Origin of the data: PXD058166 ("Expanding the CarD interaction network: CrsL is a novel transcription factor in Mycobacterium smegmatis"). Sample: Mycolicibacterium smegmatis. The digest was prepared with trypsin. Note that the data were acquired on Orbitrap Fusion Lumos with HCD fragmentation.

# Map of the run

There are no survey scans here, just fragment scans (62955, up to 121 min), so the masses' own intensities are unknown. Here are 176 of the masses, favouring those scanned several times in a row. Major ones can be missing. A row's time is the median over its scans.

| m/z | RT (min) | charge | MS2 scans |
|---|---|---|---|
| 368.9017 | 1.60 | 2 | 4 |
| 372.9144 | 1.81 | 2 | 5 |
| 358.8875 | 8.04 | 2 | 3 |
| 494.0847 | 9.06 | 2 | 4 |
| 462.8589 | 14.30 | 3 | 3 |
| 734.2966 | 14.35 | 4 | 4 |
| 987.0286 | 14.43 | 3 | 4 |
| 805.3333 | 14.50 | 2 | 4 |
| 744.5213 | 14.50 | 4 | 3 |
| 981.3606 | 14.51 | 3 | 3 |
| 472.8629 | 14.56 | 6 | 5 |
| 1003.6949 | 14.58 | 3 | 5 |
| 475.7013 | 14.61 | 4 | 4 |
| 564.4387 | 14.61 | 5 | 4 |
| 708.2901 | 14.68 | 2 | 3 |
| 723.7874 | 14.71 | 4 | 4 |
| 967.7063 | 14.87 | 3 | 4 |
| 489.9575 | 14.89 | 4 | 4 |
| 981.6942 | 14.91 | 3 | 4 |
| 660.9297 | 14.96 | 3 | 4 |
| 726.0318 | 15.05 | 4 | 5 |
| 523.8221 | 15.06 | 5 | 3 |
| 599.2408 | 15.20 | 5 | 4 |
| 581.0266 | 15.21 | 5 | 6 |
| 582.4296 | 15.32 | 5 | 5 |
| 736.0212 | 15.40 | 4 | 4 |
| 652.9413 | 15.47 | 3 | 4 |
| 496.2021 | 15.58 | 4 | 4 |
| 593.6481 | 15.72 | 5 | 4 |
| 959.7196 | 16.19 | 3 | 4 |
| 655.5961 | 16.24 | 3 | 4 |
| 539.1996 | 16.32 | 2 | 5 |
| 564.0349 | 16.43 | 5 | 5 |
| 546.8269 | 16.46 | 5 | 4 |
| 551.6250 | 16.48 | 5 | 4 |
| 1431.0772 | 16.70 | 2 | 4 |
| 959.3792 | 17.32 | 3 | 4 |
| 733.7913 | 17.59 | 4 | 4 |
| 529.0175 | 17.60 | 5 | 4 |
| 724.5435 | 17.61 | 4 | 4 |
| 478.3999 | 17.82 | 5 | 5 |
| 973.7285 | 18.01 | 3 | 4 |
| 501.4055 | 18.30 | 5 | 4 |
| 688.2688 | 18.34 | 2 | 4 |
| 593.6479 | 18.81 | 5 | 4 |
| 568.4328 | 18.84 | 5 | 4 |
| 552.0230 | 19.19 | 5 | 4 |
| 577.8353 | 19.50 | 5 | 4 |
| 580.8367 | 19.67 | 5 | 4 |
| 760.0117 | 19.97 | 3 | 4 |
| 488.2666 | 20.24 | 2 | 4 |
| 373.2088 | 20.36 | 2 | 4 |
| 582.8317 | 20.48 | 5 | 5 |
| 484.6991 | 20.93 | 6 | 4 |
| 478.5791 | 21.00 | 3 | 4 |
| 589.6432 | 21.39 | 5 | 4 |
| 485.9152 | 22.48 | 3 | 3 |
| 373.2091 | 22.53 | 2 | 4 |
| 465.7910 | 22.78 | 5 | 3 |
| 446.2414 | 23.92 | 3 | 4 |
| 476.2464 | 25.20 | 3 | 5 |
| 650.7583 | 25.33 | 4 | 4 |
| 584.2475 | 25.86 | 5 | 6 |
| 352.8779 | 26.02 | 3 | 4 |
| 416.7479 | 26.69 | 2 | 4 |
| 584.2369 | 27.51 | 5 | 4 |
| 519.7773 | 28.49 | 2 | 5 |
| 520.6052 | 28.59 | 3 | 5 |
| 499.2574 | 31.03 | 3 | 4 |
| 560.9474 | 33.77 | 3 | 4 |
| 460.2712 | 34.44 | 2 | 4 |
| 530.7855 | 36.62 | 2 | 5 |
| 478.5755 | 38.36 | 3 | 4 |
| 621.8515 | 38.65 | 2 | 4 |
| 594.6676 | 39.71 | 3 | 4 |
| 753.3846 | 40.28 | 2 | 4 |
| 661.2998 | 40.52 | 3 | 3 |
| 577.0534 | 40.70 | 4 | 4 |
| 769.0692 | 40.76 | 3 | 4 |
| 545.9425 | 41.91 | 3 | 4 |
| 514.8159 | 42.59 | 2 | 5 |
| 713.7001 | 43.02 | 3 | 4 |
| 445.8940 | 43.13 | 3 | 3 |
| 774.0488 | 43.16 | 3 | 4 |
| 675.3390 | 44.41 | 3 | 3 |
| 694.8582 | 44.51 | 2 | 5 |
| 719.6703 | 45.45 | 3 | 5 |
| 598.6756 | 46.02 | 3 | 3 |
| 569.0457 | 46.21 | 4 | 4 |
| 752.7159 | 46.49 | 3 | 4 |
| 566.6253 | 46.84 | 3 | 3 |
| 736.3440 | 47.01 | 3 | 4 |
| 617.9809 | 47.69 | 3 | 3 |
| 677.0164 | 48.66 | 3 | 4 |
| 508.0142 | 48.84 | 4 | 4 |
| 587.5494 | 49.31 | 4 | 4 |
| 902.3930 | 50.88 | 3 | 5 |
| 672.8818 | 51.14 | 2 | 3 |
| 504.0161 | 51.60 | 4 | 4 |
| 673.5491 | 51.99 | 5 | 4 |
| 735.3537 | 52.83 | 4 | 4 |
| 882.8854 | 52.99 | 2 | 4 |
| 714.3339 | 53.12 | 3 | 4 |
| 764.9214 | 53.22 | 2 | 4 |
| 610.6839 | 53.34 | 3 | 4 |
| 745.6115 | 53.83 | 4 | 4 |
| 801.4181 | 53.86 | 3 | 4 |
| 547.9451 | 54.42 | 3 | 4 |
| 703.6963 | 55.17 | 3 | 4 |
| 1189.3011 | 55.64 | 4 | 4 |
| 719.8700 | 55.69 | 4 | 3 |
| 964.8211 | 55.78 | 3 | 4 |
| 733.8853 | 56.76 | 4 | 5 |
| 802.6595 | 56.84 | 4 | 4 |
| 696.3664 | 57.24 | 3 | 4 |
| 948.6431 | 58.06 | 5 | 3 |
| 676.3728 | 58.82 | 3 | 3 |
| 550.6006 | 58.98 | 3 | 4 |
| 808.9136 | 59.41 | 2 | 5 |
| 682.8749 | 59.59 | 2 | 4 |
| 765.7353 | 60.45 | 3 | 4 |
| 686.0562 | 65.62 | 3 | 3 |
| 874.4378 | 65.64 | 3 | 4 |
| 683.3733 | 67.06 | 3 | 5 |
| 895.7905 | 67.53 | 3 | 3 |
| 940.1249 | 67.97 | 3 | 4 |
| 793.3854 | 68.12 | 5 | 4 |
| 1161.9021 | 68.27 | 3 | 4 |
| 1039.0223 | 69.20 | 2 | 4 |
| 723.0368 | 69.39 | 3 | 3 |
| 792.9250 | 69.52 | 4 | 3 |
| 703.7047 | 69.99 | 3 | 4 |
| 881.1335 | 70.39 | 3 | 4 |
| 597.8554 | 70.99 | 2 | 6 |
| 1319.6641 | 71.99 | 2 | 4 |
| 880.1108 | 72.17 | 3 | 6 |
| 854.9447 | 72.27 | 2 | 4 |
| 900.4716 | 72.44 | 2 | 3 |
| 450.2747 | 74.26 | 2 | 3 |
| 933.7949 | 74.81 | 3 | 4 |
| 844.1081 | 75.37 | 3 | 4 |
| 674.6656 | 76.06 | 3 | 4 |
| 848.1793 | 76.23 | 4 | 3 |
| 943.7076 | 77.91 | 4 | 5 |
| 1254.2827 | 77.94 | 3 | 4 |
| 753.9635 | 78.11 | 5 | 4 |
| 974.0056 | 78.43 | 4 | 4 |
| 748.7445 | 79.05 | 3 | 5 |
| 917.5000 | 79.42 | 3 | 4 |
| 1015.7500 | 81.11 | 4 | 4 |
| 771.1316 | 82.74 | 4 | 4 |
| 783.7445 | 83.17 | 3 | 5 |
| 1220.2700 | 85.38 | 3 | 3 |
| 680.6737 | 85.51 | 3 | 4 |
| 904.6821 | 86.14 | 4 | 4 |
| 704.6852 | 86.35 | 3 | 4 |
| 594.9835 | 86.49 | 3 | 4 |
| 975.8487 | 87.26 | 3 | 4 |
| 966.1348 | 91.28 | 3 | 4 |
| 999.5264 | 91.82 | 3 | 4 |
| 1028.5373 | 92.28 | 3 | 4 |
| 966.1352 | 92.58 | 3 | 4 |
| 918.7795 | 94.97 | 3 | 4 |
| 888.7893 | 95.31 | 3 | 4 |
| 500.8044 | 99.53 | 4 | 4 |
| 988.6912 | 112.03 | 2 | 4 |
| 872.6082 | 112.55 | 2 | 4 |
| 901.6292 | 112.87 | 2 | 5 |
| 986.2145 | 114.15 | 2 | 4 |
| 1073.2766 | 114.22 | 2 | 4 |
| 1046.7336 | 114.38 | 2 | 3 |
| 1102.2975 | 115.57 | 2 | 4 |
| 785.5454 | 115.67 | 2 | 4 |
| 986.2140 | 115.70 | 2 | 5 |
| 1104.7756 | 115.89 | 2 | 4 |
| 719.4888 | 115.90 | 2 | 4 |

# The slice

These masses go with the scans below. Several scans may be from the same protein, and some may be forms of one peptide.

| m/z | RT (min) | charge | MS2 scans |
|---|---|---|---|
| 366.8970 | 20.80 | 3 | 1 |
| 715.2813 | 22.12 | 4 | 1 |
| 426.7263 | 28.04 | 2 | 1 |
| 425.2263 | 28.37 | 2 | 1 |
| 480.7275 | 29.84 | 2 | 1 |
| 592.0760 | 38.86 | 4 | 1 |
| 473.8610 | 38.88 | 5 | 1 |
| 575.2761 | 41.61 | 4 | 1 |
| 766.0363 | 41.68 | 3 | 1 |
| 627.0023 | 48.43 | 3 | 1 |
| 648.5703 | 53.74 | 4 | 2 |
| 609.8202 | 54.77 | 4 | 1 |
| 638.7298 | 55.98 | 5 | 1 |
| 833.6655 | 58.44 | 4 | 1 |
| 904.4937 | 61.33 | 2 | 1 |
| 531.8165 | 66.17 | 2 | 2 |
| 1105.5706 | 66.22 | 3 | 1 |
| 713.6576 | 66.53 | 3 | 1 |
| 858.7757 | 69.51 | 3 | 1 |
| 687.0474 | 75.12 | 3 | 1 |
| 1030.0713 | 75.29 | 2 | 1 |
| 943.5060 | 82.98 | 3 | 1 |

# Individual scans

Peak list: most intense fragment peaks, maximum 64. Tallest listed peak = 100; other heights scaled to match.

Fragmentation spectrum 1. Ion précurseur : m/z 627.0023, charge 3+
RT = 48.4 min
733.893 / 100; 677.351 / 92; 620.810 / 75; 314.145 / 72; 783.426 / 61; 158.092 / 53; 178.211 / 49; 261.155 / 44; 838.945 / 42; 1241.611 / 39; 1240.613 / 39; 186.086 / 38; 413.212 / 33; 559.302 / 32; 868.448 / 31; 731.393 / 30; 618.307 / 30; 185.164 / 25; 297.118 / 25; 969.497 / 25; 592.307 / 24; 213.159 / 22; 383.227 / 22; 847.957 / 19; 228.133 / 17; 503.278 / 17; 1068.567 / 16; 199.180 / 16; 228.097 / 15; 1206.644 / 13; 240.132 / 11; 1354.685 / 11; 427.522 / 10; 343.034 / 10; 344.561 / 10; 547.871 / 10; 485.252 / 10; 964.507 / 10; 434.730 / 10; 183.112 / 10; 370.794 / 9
Best candidate: NAQVLLGDVTHIDLENK (99%)
From: NADH:ubiquinone reductase (non-electrogenic) (ndh, A0QYD6)
Ion assignments:
261.155 → y2
503.278 → y4
618.307 → y5
731.393 → y6
868.448 → y7
434.730 → y7^2
969.497 → y8
485.252 → y8^2
1068.567 → y9
1240.613 → y11
620.810 → y11^2
677.351 → y12^2
733.893 → y13^2
783.426 → y14^2
186.086 → b2
314.145 → b3
413.212 → b4
838.945 → y15-NH3^2
297.118 → b3-NH3
158.092 → a2
185.164 → internal-VL-CO
213.159 → internal-VL
228.133 → internal-QV
1241.611 → y11 iso1

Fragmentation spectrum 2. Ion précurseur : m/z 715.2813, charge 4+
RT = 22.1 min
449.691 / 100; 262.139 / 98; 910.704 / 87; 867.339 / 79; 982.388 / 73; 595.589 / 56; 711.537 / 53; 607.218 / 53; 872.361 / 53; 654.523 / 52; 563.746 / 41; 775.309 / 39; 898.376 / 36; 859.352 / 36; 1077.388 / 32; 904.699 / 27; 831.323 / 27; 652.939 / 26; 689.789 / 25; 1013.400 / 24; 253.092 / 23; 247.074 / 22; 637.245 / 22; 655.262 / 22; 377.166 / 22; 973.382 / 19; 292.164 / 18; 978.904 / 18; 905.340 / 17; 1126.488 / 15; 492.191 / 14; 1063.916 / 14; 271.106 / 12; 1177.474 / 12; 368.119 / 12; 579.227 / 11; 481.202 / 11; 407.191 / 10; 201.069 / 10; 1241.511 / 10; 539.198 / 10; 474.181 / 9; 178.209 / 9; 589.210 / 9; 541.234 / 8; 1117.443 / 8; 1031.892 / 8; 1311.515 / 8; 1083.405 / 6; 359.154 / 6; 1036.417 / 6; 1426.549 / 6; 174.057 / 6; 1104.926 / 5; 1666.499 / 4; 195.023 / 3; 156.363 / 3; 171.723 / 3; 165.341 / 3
Best candidate: unassigned

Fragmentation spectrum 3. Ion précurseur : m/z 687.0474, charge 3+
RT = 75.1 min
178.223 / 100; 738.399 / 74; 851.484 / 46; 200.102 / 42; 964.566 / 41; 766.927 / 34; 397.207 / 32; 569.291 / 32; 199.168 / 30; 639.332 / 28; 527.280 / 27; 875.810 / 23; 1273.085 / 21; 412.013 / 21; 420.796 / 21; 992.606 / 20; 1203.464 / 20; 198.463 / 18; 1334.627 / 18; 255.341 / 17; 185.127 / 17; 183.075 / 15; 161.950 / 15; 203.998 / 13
Best candidate: AQIDVPLTEQLIVELYSK (90%)
From: Small ribosomal subunit protein uS4 (rpsD, A0QSL7)
Ion assignments:
397.207 → y3
639.332 → y5
738.399 → y6
851.484 → y7
964.566 → y8
766.927 → y13^2
200.102 → b2
527.280 → b5
183.075 → b2-NH3
569.291 → internal-PLTEQ

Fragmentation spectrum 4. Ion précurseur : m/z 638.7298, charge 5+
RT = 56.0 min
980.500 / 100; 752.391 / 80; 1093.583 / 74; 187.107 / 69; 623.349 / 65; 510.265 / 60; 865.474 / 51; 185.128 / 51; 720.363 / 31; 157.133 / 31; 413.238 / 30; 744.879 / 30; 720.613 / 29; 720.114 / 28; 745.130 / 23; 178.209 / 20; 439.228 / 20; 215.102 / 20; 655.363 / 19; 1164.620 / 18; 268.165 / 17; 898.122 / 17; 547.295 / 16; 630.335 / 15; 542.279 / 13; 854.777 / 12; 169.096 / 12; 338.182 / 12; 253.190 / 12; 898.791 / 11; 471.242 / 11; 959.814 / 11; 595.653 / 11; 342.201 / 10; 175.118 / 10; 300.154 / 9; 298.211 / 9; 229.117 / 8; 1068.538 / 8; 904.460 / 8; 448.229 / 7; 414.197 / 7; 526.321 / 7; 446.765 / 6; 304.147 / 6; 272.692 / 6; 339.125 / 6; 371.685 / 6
Best candidate: AIEQIWDSVRYWYQSGLHPAIQVC[Carbamidomethyl]LR as its M+1 isotope (60%) / other (40%)
From: Beta-lactamase (MSMEG_6575, A0R6J9), if the peptide is right
Ion assignments:
175.118 → y1
448.229 → y3
547.295 → y4
338.182 → y5^2
1093.583 → y9
185.128 → b2
157.133 → a2

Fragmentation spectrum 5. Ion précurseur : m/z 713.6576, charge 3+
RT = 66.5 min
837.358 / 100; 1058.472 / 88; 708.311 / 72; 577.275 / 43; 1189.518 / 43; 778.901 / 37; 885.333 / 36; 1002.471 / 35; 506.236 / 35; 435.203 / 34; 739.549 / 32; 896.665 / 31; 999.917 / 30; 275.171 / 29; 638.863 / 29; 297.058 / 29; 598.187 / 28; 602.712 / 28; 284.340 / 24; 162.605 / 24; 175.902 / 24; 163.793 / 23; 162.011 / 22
Best candidate: HLDTVSFEEMLEMAAC[Carbamidomethyl]GAK (90%)
From: Aspartokinase (ask, I7GFK4)
Ion assignments:
275.171 → y3
435.203 → y4
506.236 → y5
577.275 → y6
708.311 → y7
837.358 → y8
1058.472 → b9
1189.518 → b10

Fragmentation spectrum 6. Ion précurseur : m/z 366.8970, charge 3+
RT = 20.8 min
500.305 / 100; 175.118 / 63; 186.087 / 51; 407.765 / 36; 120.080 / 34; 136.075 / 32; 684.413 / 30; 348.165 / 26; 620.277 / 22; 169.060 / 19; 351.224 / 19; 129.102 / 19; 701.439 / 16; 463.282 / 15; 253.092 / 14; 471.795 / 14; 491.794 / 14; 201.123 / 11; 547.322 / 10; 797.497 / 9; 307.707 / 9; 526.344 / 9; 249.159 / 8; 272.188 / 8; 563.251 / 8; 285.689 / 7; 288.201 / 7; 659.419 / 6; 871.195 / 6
Best candidate: VGQISAVIRR (99%)
From: Large ribosomal subunit protein uL6 (rplF, A0QSG4)
Ion assignments:
175.118 → y1
272.188 → y4^2
307.707 → y5^2
701.439 → y6
351.224 → y6^2
407.765 → y7^2
471.795 → y8^2
500.305 → y9^2
526.344 → y4-NH3
684.413 → y6-NH3
797.497 → y7-NH3
463.282 → y8-NH3^2
491.794 → y9-NH3^2
129.102 → a2
186.087 → internal-GQ
201.123 → internal-IS

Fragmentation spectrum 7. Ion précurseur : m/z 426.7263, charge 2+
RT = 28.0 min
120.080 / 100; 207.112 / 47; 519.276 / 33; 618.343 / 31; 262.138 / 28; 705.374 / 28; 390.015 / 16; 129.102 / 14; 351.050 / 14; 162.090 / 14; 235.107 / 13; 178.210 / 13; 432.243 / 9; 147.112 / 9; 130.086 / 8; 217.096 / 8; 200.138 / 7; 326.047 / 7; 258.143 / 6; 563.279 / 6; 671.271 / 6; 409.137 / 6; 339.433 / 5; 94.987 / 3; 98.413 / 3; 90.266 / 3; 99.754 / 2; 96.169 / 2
Best candidate: FSVSGIDK (99%)
From: Large ribosomal subunit protein uL6 (rplF, A0QSG4)
Ion assignments:
147.112 → y1
262.138 → y2
432.243 → y4
519.276 → y5
618.343 → y6
705.374 → y7
235.107 → b2
129.102 → y1-H2O
130.086 → y1-NH3
217.096 → b2-H2O
207.112 → a2
258.143 → internal-SGI
120.080 → immonium F

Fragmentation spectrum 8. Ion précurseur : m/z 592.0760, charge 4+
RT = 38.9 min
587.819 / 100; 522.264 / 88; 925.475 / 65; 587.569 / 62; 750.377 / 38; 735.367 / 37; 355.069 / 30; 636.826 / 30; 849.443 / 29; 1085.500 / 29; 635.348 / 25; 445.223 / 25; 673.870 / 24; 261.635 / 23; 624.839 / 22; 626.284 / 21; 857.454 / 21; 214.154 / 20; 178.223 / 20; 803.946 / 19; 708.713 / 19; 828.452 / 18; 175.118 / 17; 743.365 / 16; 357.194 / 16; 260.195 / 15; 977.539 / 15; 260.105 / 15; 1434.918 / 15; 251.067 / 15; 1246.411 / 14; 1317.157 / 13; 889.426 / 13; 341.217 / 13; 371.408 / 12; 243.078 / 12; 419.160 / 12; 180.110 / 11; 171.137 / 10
Best candidate: QLVSHGHFLVNGVKVDIPSYR (99%)
From: Small ribosomal subunit protein uS4 (rpsD, A0QSL7)
Ion assignments:
175.118 → y1
522.264 → y4
261.635 → y4^2
635.348 → y5
750.377 → y6
849.443 → y7
977.539 → y8
673.870 → y12^2
803.946 → y14^2
708.713 → y19^3
341.217 → b3
889.426 → b8-NH3
636.826 → b12-NH3^2
857.454 → b16-NH3^2
214.154 → a2
587.569 → precursor-H2O^4
587.819 → precursor-NH3^4

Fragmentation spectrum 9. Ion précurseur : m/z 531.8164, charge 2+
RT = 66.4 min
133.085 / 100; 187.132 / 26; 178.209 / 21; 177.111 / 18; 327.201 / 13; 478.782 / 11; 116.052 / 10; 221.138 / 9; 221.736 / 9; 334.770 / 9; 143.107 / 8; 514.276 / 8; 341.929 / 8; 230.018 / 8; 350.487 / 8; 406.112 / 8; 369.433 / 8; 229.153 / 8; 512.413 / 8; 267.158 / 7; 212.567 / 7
Best candidate: no peptide assigned

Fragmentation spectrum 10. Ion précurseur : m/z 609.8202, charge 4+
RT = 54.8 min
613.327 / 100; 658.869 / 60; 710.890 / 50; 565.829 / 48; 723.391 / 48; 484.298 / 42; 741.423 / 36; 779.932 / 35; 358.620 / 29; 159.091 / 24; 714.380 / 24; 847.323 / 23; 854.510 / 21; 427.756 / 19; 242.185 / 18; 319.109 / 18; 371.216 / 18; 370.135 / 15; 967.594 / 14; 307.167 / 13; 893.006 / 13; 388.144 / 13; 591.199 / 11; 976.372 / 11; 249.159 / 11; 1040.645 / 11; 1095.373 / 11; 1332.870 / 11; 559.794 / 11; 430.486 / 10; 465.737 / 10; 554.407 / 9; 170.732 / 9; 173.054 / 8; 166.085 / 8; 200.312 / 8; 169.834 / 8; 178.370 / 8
Best candidate: HIVTAPAAEFTEDSLIKHMIGR (60%) / other (40%)
From: Ribose transport ATP-binding protein RbsA (MSMEG_4170, A0QZW2), if the peptide is right
Ion assignments:
613.327 → y5
307.167 → y5^2
741.423 → y6
371.216 → y6^2
854.510 → y7
427.756 → y7^2
967.594 → y8
484.298 → y8^2

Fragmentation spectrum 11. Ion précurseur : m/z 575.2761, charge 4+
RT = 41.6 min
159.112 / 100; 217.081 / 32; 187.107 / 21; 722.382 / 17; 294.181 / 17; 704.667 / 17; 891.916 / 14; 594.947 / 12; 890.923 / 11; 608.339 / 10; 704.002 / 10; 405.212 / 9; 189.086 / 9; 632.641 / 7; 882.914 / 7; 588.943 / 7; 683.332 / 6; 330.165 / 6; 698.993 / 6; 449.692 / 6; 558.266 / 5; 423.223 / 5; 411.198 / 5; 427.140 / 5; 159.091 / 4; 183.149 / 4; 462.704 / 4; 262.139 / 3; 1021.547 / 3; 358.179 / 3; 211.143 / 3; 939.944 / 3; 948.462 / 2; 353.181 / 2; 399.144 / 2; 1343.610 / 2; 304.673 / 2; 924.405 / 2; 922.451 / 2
Best candidate: SVSELPIM[Oxidation]HQDWLNGKEFK, carrying an aluminium ion in place of three protons (+23.958 Da) at an undetermined site (35%) / other (65%)
Ion assignments:
294.181 → y2
423.223 → y3
608.339 → y5
304.673 → y5^2
722.382 → y6
1021.547 → y8
891.916 → y14^2
594.947 → y14^3
948.462 → y15^2
632.641 → y15^3
704.667 → y17^3
187.107 → b2
405.212 → y3-H2O
353.181 → y6-NH3^2
882.914 → y14-H2O^2
939.944 → y15-NH3^2
159.112 → a2
183.149 → internal-LP-CO
189.086 → internal-SE-CO
211.143 → internal-LP
217.081 → internal-SE
330.165 → internal-SEL
358.179 → internal-PIM[Oxidation]
159.091 → immonium W

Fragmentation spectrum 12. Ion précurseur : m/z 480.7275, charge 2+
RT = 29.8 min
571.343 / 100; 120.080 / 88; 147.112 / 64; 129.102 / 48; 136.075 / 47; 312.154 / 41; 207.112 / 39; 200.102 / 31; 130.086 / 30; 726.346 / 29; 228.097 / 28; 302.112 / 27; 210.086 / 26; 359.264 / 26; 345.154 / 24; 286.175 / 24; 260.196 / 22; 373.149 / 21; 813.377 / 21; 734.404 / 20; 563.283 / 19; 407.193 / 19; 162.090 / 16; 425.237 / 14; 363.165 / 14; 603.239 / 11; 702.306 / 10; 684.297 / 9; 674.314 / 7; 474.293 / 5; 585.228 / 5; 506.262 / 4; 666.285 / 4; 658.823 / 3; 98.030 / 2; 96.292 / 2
Best candidate: FSYGVMEK (99%)
From: Small ribosomal subunit protein uS4 (rpsD, A0QSL7)
Ion assignments:
147.112 → y1
407.193 → y3
506.262 → y4
563.283 → y5
726.346 → y6
813.377 → y7
129.102 → y1-H2O
130.086 → y1-NH3
207.112 → a2
120.080 → immonium F
136.075 → immonium Y

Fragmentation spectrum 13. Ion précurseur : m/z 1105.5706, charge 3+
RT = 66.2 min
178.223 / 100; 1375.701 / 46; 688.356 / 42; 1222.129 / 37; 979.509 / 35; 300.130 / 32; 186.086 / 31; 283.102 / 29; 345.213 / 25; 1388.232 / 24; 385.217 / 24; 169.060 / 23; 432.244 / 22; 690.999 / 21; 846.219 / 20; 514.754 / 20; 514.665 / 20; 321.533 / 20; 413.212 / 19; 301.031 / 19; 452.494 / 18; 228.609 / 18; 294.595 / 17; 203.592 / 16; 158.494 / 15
Best candidate: GQNLEFALGYSHPVLIEAPEGITFAVESPTK (60%) / other (40%)
From: Large ribosomal subunit protein uL6 (rplF, A0QSG4), if the peptide is right
Ion assignments:
345.213 → y3
432.244 → y4
979.509 → y9
1375.701 → y13
688.356 → y13^2
186.086 → b2
300.130 → b3
413.212 → b4
169.060 → b2-NH3
283.102 → b3-NH3
385.217 → a4

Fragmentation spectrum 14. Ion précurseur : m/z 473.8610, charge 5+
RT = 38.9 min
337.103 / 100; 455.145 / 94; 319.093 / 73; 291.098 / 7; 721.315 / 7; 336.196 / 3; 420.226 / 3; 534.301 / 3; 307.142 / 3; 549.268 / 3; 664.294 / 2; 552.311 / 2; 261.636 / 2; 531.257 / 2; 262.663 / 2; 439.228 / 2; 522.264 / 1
Best candidate: QLVSHGHFLVNGVKVDIPSYR (60%) / other (40%)
From: Small ribosomal subunit protein uS4 (rpsD, A0QSL7), if the peptide is right
Ion assignments:
522.264 → y4
261.636 → y4^2
Another precursor seems to contribute: SLHTLFGDELC[Carbamidomethyl]K, charge 3, m/z 473.90; its peaks: y2 307.142, y3 420.226, b4 439.228, y4 549.268, b5 552.311, y5 664.294, y6 721.315

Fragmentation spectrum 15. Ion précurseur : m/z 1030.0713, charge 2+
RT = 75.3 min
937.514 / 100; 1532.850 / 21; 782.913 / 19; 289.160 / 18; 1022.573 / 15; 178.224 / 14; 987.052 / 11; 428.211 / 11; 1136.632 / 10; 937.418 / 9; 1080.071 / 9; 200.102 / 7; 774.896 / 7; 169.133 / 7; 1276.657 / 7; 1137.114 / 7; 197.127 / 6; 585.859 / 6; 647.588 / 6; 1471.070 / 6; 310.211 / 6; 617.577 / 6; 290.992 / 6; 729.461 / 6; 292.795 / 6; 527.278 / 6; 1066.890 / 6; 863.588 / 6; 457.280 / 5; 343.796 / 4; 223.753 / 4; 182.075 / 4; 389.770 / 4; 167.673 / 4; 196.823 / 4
Best candidate: AQIDVPLTEQLIVELYSK (60%) / other (40%)
From: Small ribosomal subunit protein uS4 (rpsD, A0QSL7), if the peptide is right
Ion assignments:
1532.850 → y13
200.102 → b2
428.211 → b4
527.278 → b5

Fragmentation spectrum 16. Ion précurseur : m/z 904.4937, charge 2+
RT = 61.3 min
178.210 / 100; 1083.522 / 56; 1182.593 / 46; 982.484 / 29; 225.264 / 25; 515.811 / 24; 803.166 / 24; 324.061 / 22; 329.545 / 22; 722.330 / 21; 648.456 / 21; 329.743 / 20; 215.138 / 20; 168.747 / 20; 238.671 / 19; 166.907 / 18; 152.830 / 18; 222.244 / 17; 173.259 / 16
Best candidate: TLIANLVTGVTEGYTQK (90%)
From: Large ribosomal subunit protein uL6 (rplF, A0QSG4)
Ion assignments:
982.484 → y9
1083.522 → y10
1182.593 → y11
215.138 → b2

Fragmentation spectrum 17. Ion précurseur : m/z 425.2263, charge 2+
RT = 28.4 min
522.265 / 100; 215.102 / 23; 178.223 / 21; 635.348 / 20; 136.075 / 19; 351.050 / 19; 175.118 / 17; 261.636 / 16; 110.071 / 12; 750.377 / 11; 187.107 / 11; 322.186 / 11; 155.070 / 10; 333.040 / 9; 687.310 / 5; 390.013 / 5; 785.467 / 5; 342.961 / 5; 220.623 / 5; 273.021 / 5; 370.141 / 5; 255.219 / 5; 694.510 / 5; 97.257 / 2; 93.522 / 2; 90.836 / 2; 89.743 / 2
Compared with scan 8, the neutral mass is about 1515.84 Da lighter. The peaks in common include scan 8's y1, y4, y4^2, y5 and y6.
Best candidate: VDIPSYR (80%) / other (20%)
From: Small ribosomal subunit protein uS4 (rpsD, A0QSL7), if the peptide is right
Ion assignments:
175.118 → y1
522.265 → y4
261.636 → y4^2
635.348 → y5
750.377 → y6
215.102 → b2
187.107 → a2
136.075 → immonium Y

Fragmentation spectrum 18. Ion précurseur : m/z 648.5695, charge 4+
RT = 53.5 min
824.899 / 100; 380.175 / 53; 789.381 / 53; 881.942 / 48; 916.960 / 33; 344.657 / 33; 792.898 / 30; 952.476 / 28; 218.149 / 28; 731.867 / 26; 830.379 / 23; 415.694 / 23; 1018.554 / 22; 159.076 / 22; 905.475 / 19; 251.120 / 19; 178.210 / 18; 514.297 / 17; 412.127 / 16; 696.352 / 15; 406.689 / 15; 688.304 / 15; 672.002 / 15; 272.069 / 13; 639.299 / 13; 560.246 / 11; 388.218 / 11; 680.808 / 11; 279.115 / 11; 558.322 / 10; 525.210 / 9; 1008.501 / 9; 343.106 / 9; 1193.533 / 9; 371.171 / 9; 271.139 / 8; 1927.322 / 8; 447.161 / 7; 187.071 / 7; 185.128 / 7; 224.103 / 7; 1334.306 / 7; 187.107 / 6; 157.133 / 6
Best candidate: QC[Carbamidomethyl]ASLQAAIADAEQRGEM[Oxidation]ALKDAK (90%)
Ion assignments:
218.149 → y2
696.352 → y12^2
731.867 → y13^2
789.381 → y14^2
824.899 → y15^2
916.960 → y17^2
952.476 → y18^2
447.161 → b4
560.246 → b5
688.304 → b6
830.379 → b8
792.898 → y15-CH4SO^2
272.069 → b2-NH3
343.106 → b3-NH3
157.133 → internal-AI-CO
159.076 → internal-AS
185.128 → internal-AI
187.071 → internal-AD
271.139 → internal-QAA

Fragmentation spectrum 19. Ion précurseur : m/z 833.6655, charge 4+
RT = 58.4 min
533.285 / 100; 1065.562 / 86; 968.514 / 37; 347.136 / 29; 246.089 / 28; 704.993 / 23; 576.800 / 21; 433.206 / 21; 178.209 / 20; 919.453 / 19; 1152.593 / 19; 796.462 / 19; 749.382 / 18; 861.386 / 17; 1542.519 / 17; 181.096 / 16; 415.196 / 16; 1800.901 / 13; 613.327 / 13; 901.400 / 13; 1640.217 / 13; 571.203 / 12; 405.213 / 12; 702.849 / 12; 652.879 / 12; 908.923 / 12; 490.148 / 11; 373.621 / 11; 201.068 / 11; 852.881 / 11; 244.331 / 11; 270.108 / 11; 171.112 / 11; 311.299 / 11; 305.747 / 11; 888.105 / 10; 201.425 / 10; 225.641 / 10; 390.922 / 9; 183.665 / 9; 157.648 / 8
Best candidate: MNTLDFVDQASLRDDIPTFSPGDTVNVHVK (90%)
From: Large ribosomal subunit protein bL19 (rplS, A0QV42)
Ion assignments:
796.462 → y7
968.514 → y9
1065.562 → y10
533.285 → y10^2
1152.593 → y11
576.800 → y11^2
749.382 → y14^2
246.089 → b2
347.136 → b3
861.386 → b15^2
852.881 → b15-NH3^2
908.923 → b16-H2O^2
270.108 → internal-PGD
433.206 → internal-PTFS

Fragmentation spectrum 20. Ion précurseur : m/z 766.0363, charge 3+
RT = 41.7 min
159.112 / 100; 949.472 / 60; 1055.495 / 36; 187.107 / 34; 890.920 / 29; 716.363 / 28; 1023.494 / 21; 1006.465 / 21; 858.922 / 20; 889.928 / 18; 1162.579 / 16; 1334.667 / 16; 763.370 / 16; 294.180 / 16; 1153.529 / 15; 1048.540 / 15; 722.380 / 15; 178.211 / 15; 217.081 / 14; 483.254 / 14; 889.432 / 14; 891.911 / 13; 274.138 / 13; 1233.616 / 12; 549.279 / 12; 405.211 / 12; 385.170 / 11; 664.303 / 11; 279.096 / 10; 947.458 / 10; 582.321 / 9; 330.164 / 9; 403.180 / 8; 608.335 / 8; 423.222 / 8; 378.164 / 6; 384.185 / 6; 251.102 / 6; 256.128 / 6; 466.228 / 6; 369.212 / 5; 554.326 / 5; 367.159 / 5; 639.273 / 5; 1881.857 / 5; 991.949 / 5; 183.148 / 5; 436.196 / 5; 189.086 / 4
Best candidate: SVSELPIM[Oxidation]HQDWLNGKEFK and a sodium ion in place of a proton (+21.982 Da), position not fixed by the fragments (30%) / SVSELPIMHQDW[Oxidation]LNGKEFK plus a sodium ion in place of a proton (+21.982 Da), site not determined (5%) / other (65%)
Ion assignments for the first candidate:
294.180 → y2
423.222 → y3
608.335 → y5
722.380 → y6
890.920 → y14^2
947.458 → y15^2
1055.495 → y17^2
187.107 → b2
274.138 → b3
403.180 → b4
405.211 → y3-H2O
858.922 → y14-CH4SO^2
1023.494 → y17-CH4SO^2
256.128 → b3-H2O
385.170 → b4-H2O
159.112 → a2
189.086 → internal-SE-CO
217.081 → internal-SE
330.164 → internal-SEL

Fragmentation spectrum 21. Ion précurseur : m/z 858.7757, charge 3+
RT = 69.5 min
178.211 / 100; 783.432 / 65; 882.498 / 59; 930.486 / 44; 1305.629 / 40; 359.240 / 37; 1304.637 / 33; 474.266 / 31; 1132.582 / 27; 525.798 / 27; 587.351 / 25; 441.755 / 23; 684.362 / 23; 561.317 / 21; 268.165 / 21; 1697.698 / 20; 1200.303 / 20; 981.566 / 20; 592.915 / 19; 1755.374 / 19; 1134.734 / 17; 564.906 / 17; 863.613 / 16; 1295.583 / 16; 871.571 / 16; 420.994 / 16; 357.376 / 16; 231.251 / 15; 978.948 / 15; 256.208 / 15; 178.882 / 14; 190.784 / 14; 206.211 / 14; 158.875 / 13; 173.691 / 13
Best candidate: KAGNDVVVVVSAMGDTTDDLLDLAR (90%)
From: Aspartokinase (ask, I7GFK4)
Ion assignments:
359.240 → y3
474.266 → y4
587.351 → y5
930.486 → y8
1132.582 → y10
1304.637 → y12
684.362 → b7
783.432 → b8
882.498 → b9
441.755 → b9^2
981.566 → b10
525.798 → b11-H2O^2
561.317 → b12-H2O^2
1305.629 → y12 iso1

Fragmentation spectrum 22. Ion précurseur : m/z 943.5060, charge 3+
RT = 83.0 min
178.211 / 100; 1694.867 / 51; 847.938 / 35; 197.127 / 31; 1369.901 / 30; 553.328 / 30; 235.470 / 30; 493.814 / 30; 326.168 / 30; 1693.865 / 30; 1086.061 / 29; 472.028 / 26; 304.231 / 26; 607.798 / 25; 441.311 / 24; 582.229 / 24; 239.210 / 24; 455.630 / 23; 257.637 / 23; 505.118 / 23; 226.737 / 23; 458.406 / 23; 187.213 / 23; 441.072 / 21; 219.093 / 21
Best candidate: no peptide assigned

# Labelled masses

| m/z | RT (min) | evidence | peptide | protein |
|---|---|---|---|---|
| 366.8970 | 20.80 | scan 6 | VGQISAVIRR | rplF |
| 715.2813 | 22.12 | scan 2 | no label | - |
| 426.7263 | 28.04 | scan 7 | FSVSGIDK | rplF |
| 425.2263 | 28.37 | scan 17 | VDIPSYR (uncertain) | rpsD, if the peptide is right |
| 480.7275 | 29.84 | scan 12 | FSYGVMEK | rpsD |
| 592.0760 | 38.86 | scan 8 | QLVSHGHFLVNGVKVDIPSYR | rpsD |
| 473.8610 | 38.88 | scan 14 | QLVSHGHFLVNGVKVDIPSYR (uncertain) | rpsD, if the peptide is right |
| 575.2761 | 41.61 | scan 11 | SVSELPIM[Oxidation]HQDWLNGKEFK, carrying an aluminium ion in place of three protons (+23.958 Da) at an undetermined site (only a guess) | - |
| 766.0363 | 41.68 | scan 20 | SVSELPIM[Oxidation]HQDWLNGKEFK + a sodium ion in place of a proton (+21.982 Da) (site open) (only a guess) | - |
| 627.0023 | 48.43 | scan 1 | NAQVLLGDVTHIDLENK | ndh |
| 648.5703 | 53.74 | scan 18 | QC[Carbamidomethyl]ASLQAAIADAEQRGEM[Oxidation]ALKDAK | - |
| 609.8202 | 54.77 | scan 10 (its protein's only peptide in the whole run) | HIVTAPAAEFTEDSLIKHMIGR (uncertain) | Ribose transport ATP-binding protein RbsA (A0QZW2), if the peptide is right (rests on one peptide) |
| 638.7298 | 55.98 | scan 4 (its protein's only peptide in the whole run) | AIEQIWDSVRYWYQSGLHPAIQVC[Carbamidomethyl]LR as its M+1 isotope (uncertain) | Beta-lactamase (A0R6J9), if the peptide is right (rests on one peptide) |
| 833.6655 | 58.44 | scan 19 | MNTLDFVDQASLRDDIPTFSPGDTVNVHVK | rplS |
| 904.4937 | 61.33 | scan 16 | TLIANLVTGVTEGYTQK | rplF |
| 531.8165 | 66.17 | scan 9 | no label | - |
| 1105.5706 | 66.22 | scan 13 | GQNLEFALGYSHPVLIEAPEGITFAVESPTK (uncertain) | rplF, if the peptide is right |
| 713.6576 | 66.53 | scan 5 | HLDTVSFEEMLEMAAC[Carbamidomethyl]GAK | ask |
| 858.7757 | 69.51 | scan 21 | KAGNDVVVVVSAMGDTTDDLLDLAR | ask |
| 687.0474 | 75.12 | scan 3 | AQIDVPLTEQLIVELYSK | rpsD |
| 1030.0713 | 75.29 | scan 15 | AQIDVPLTEQLIVELYSK (uncertain) | rpsD, if the peptide is right |
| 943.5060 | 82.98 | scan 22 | no label | - |

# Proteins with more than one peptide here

- Scans 3, 8 and 12: 3 peptides of Small ribosomal subunit protein uS4 (rpsD, A0QSL7). These scans cover residues 58-65, 111-131 and 184-201 of its 201 residues. Scans 14, 15 and 17 may belong here too.
- Scans 5 and 21: 2 peptides of Aspartokinase (ask, I7GFK4). These scans cover residues 31-55 and 192-210 of its 421 residues.
- Scans 6, 7 and 16: 3 peptides of Large ribosomal subunit protein uL6 (rplF, A0QSG4). These scans cover residues 71-87, 132-139 and 142-151 of its 179 residues. Scan 13 may belong here too.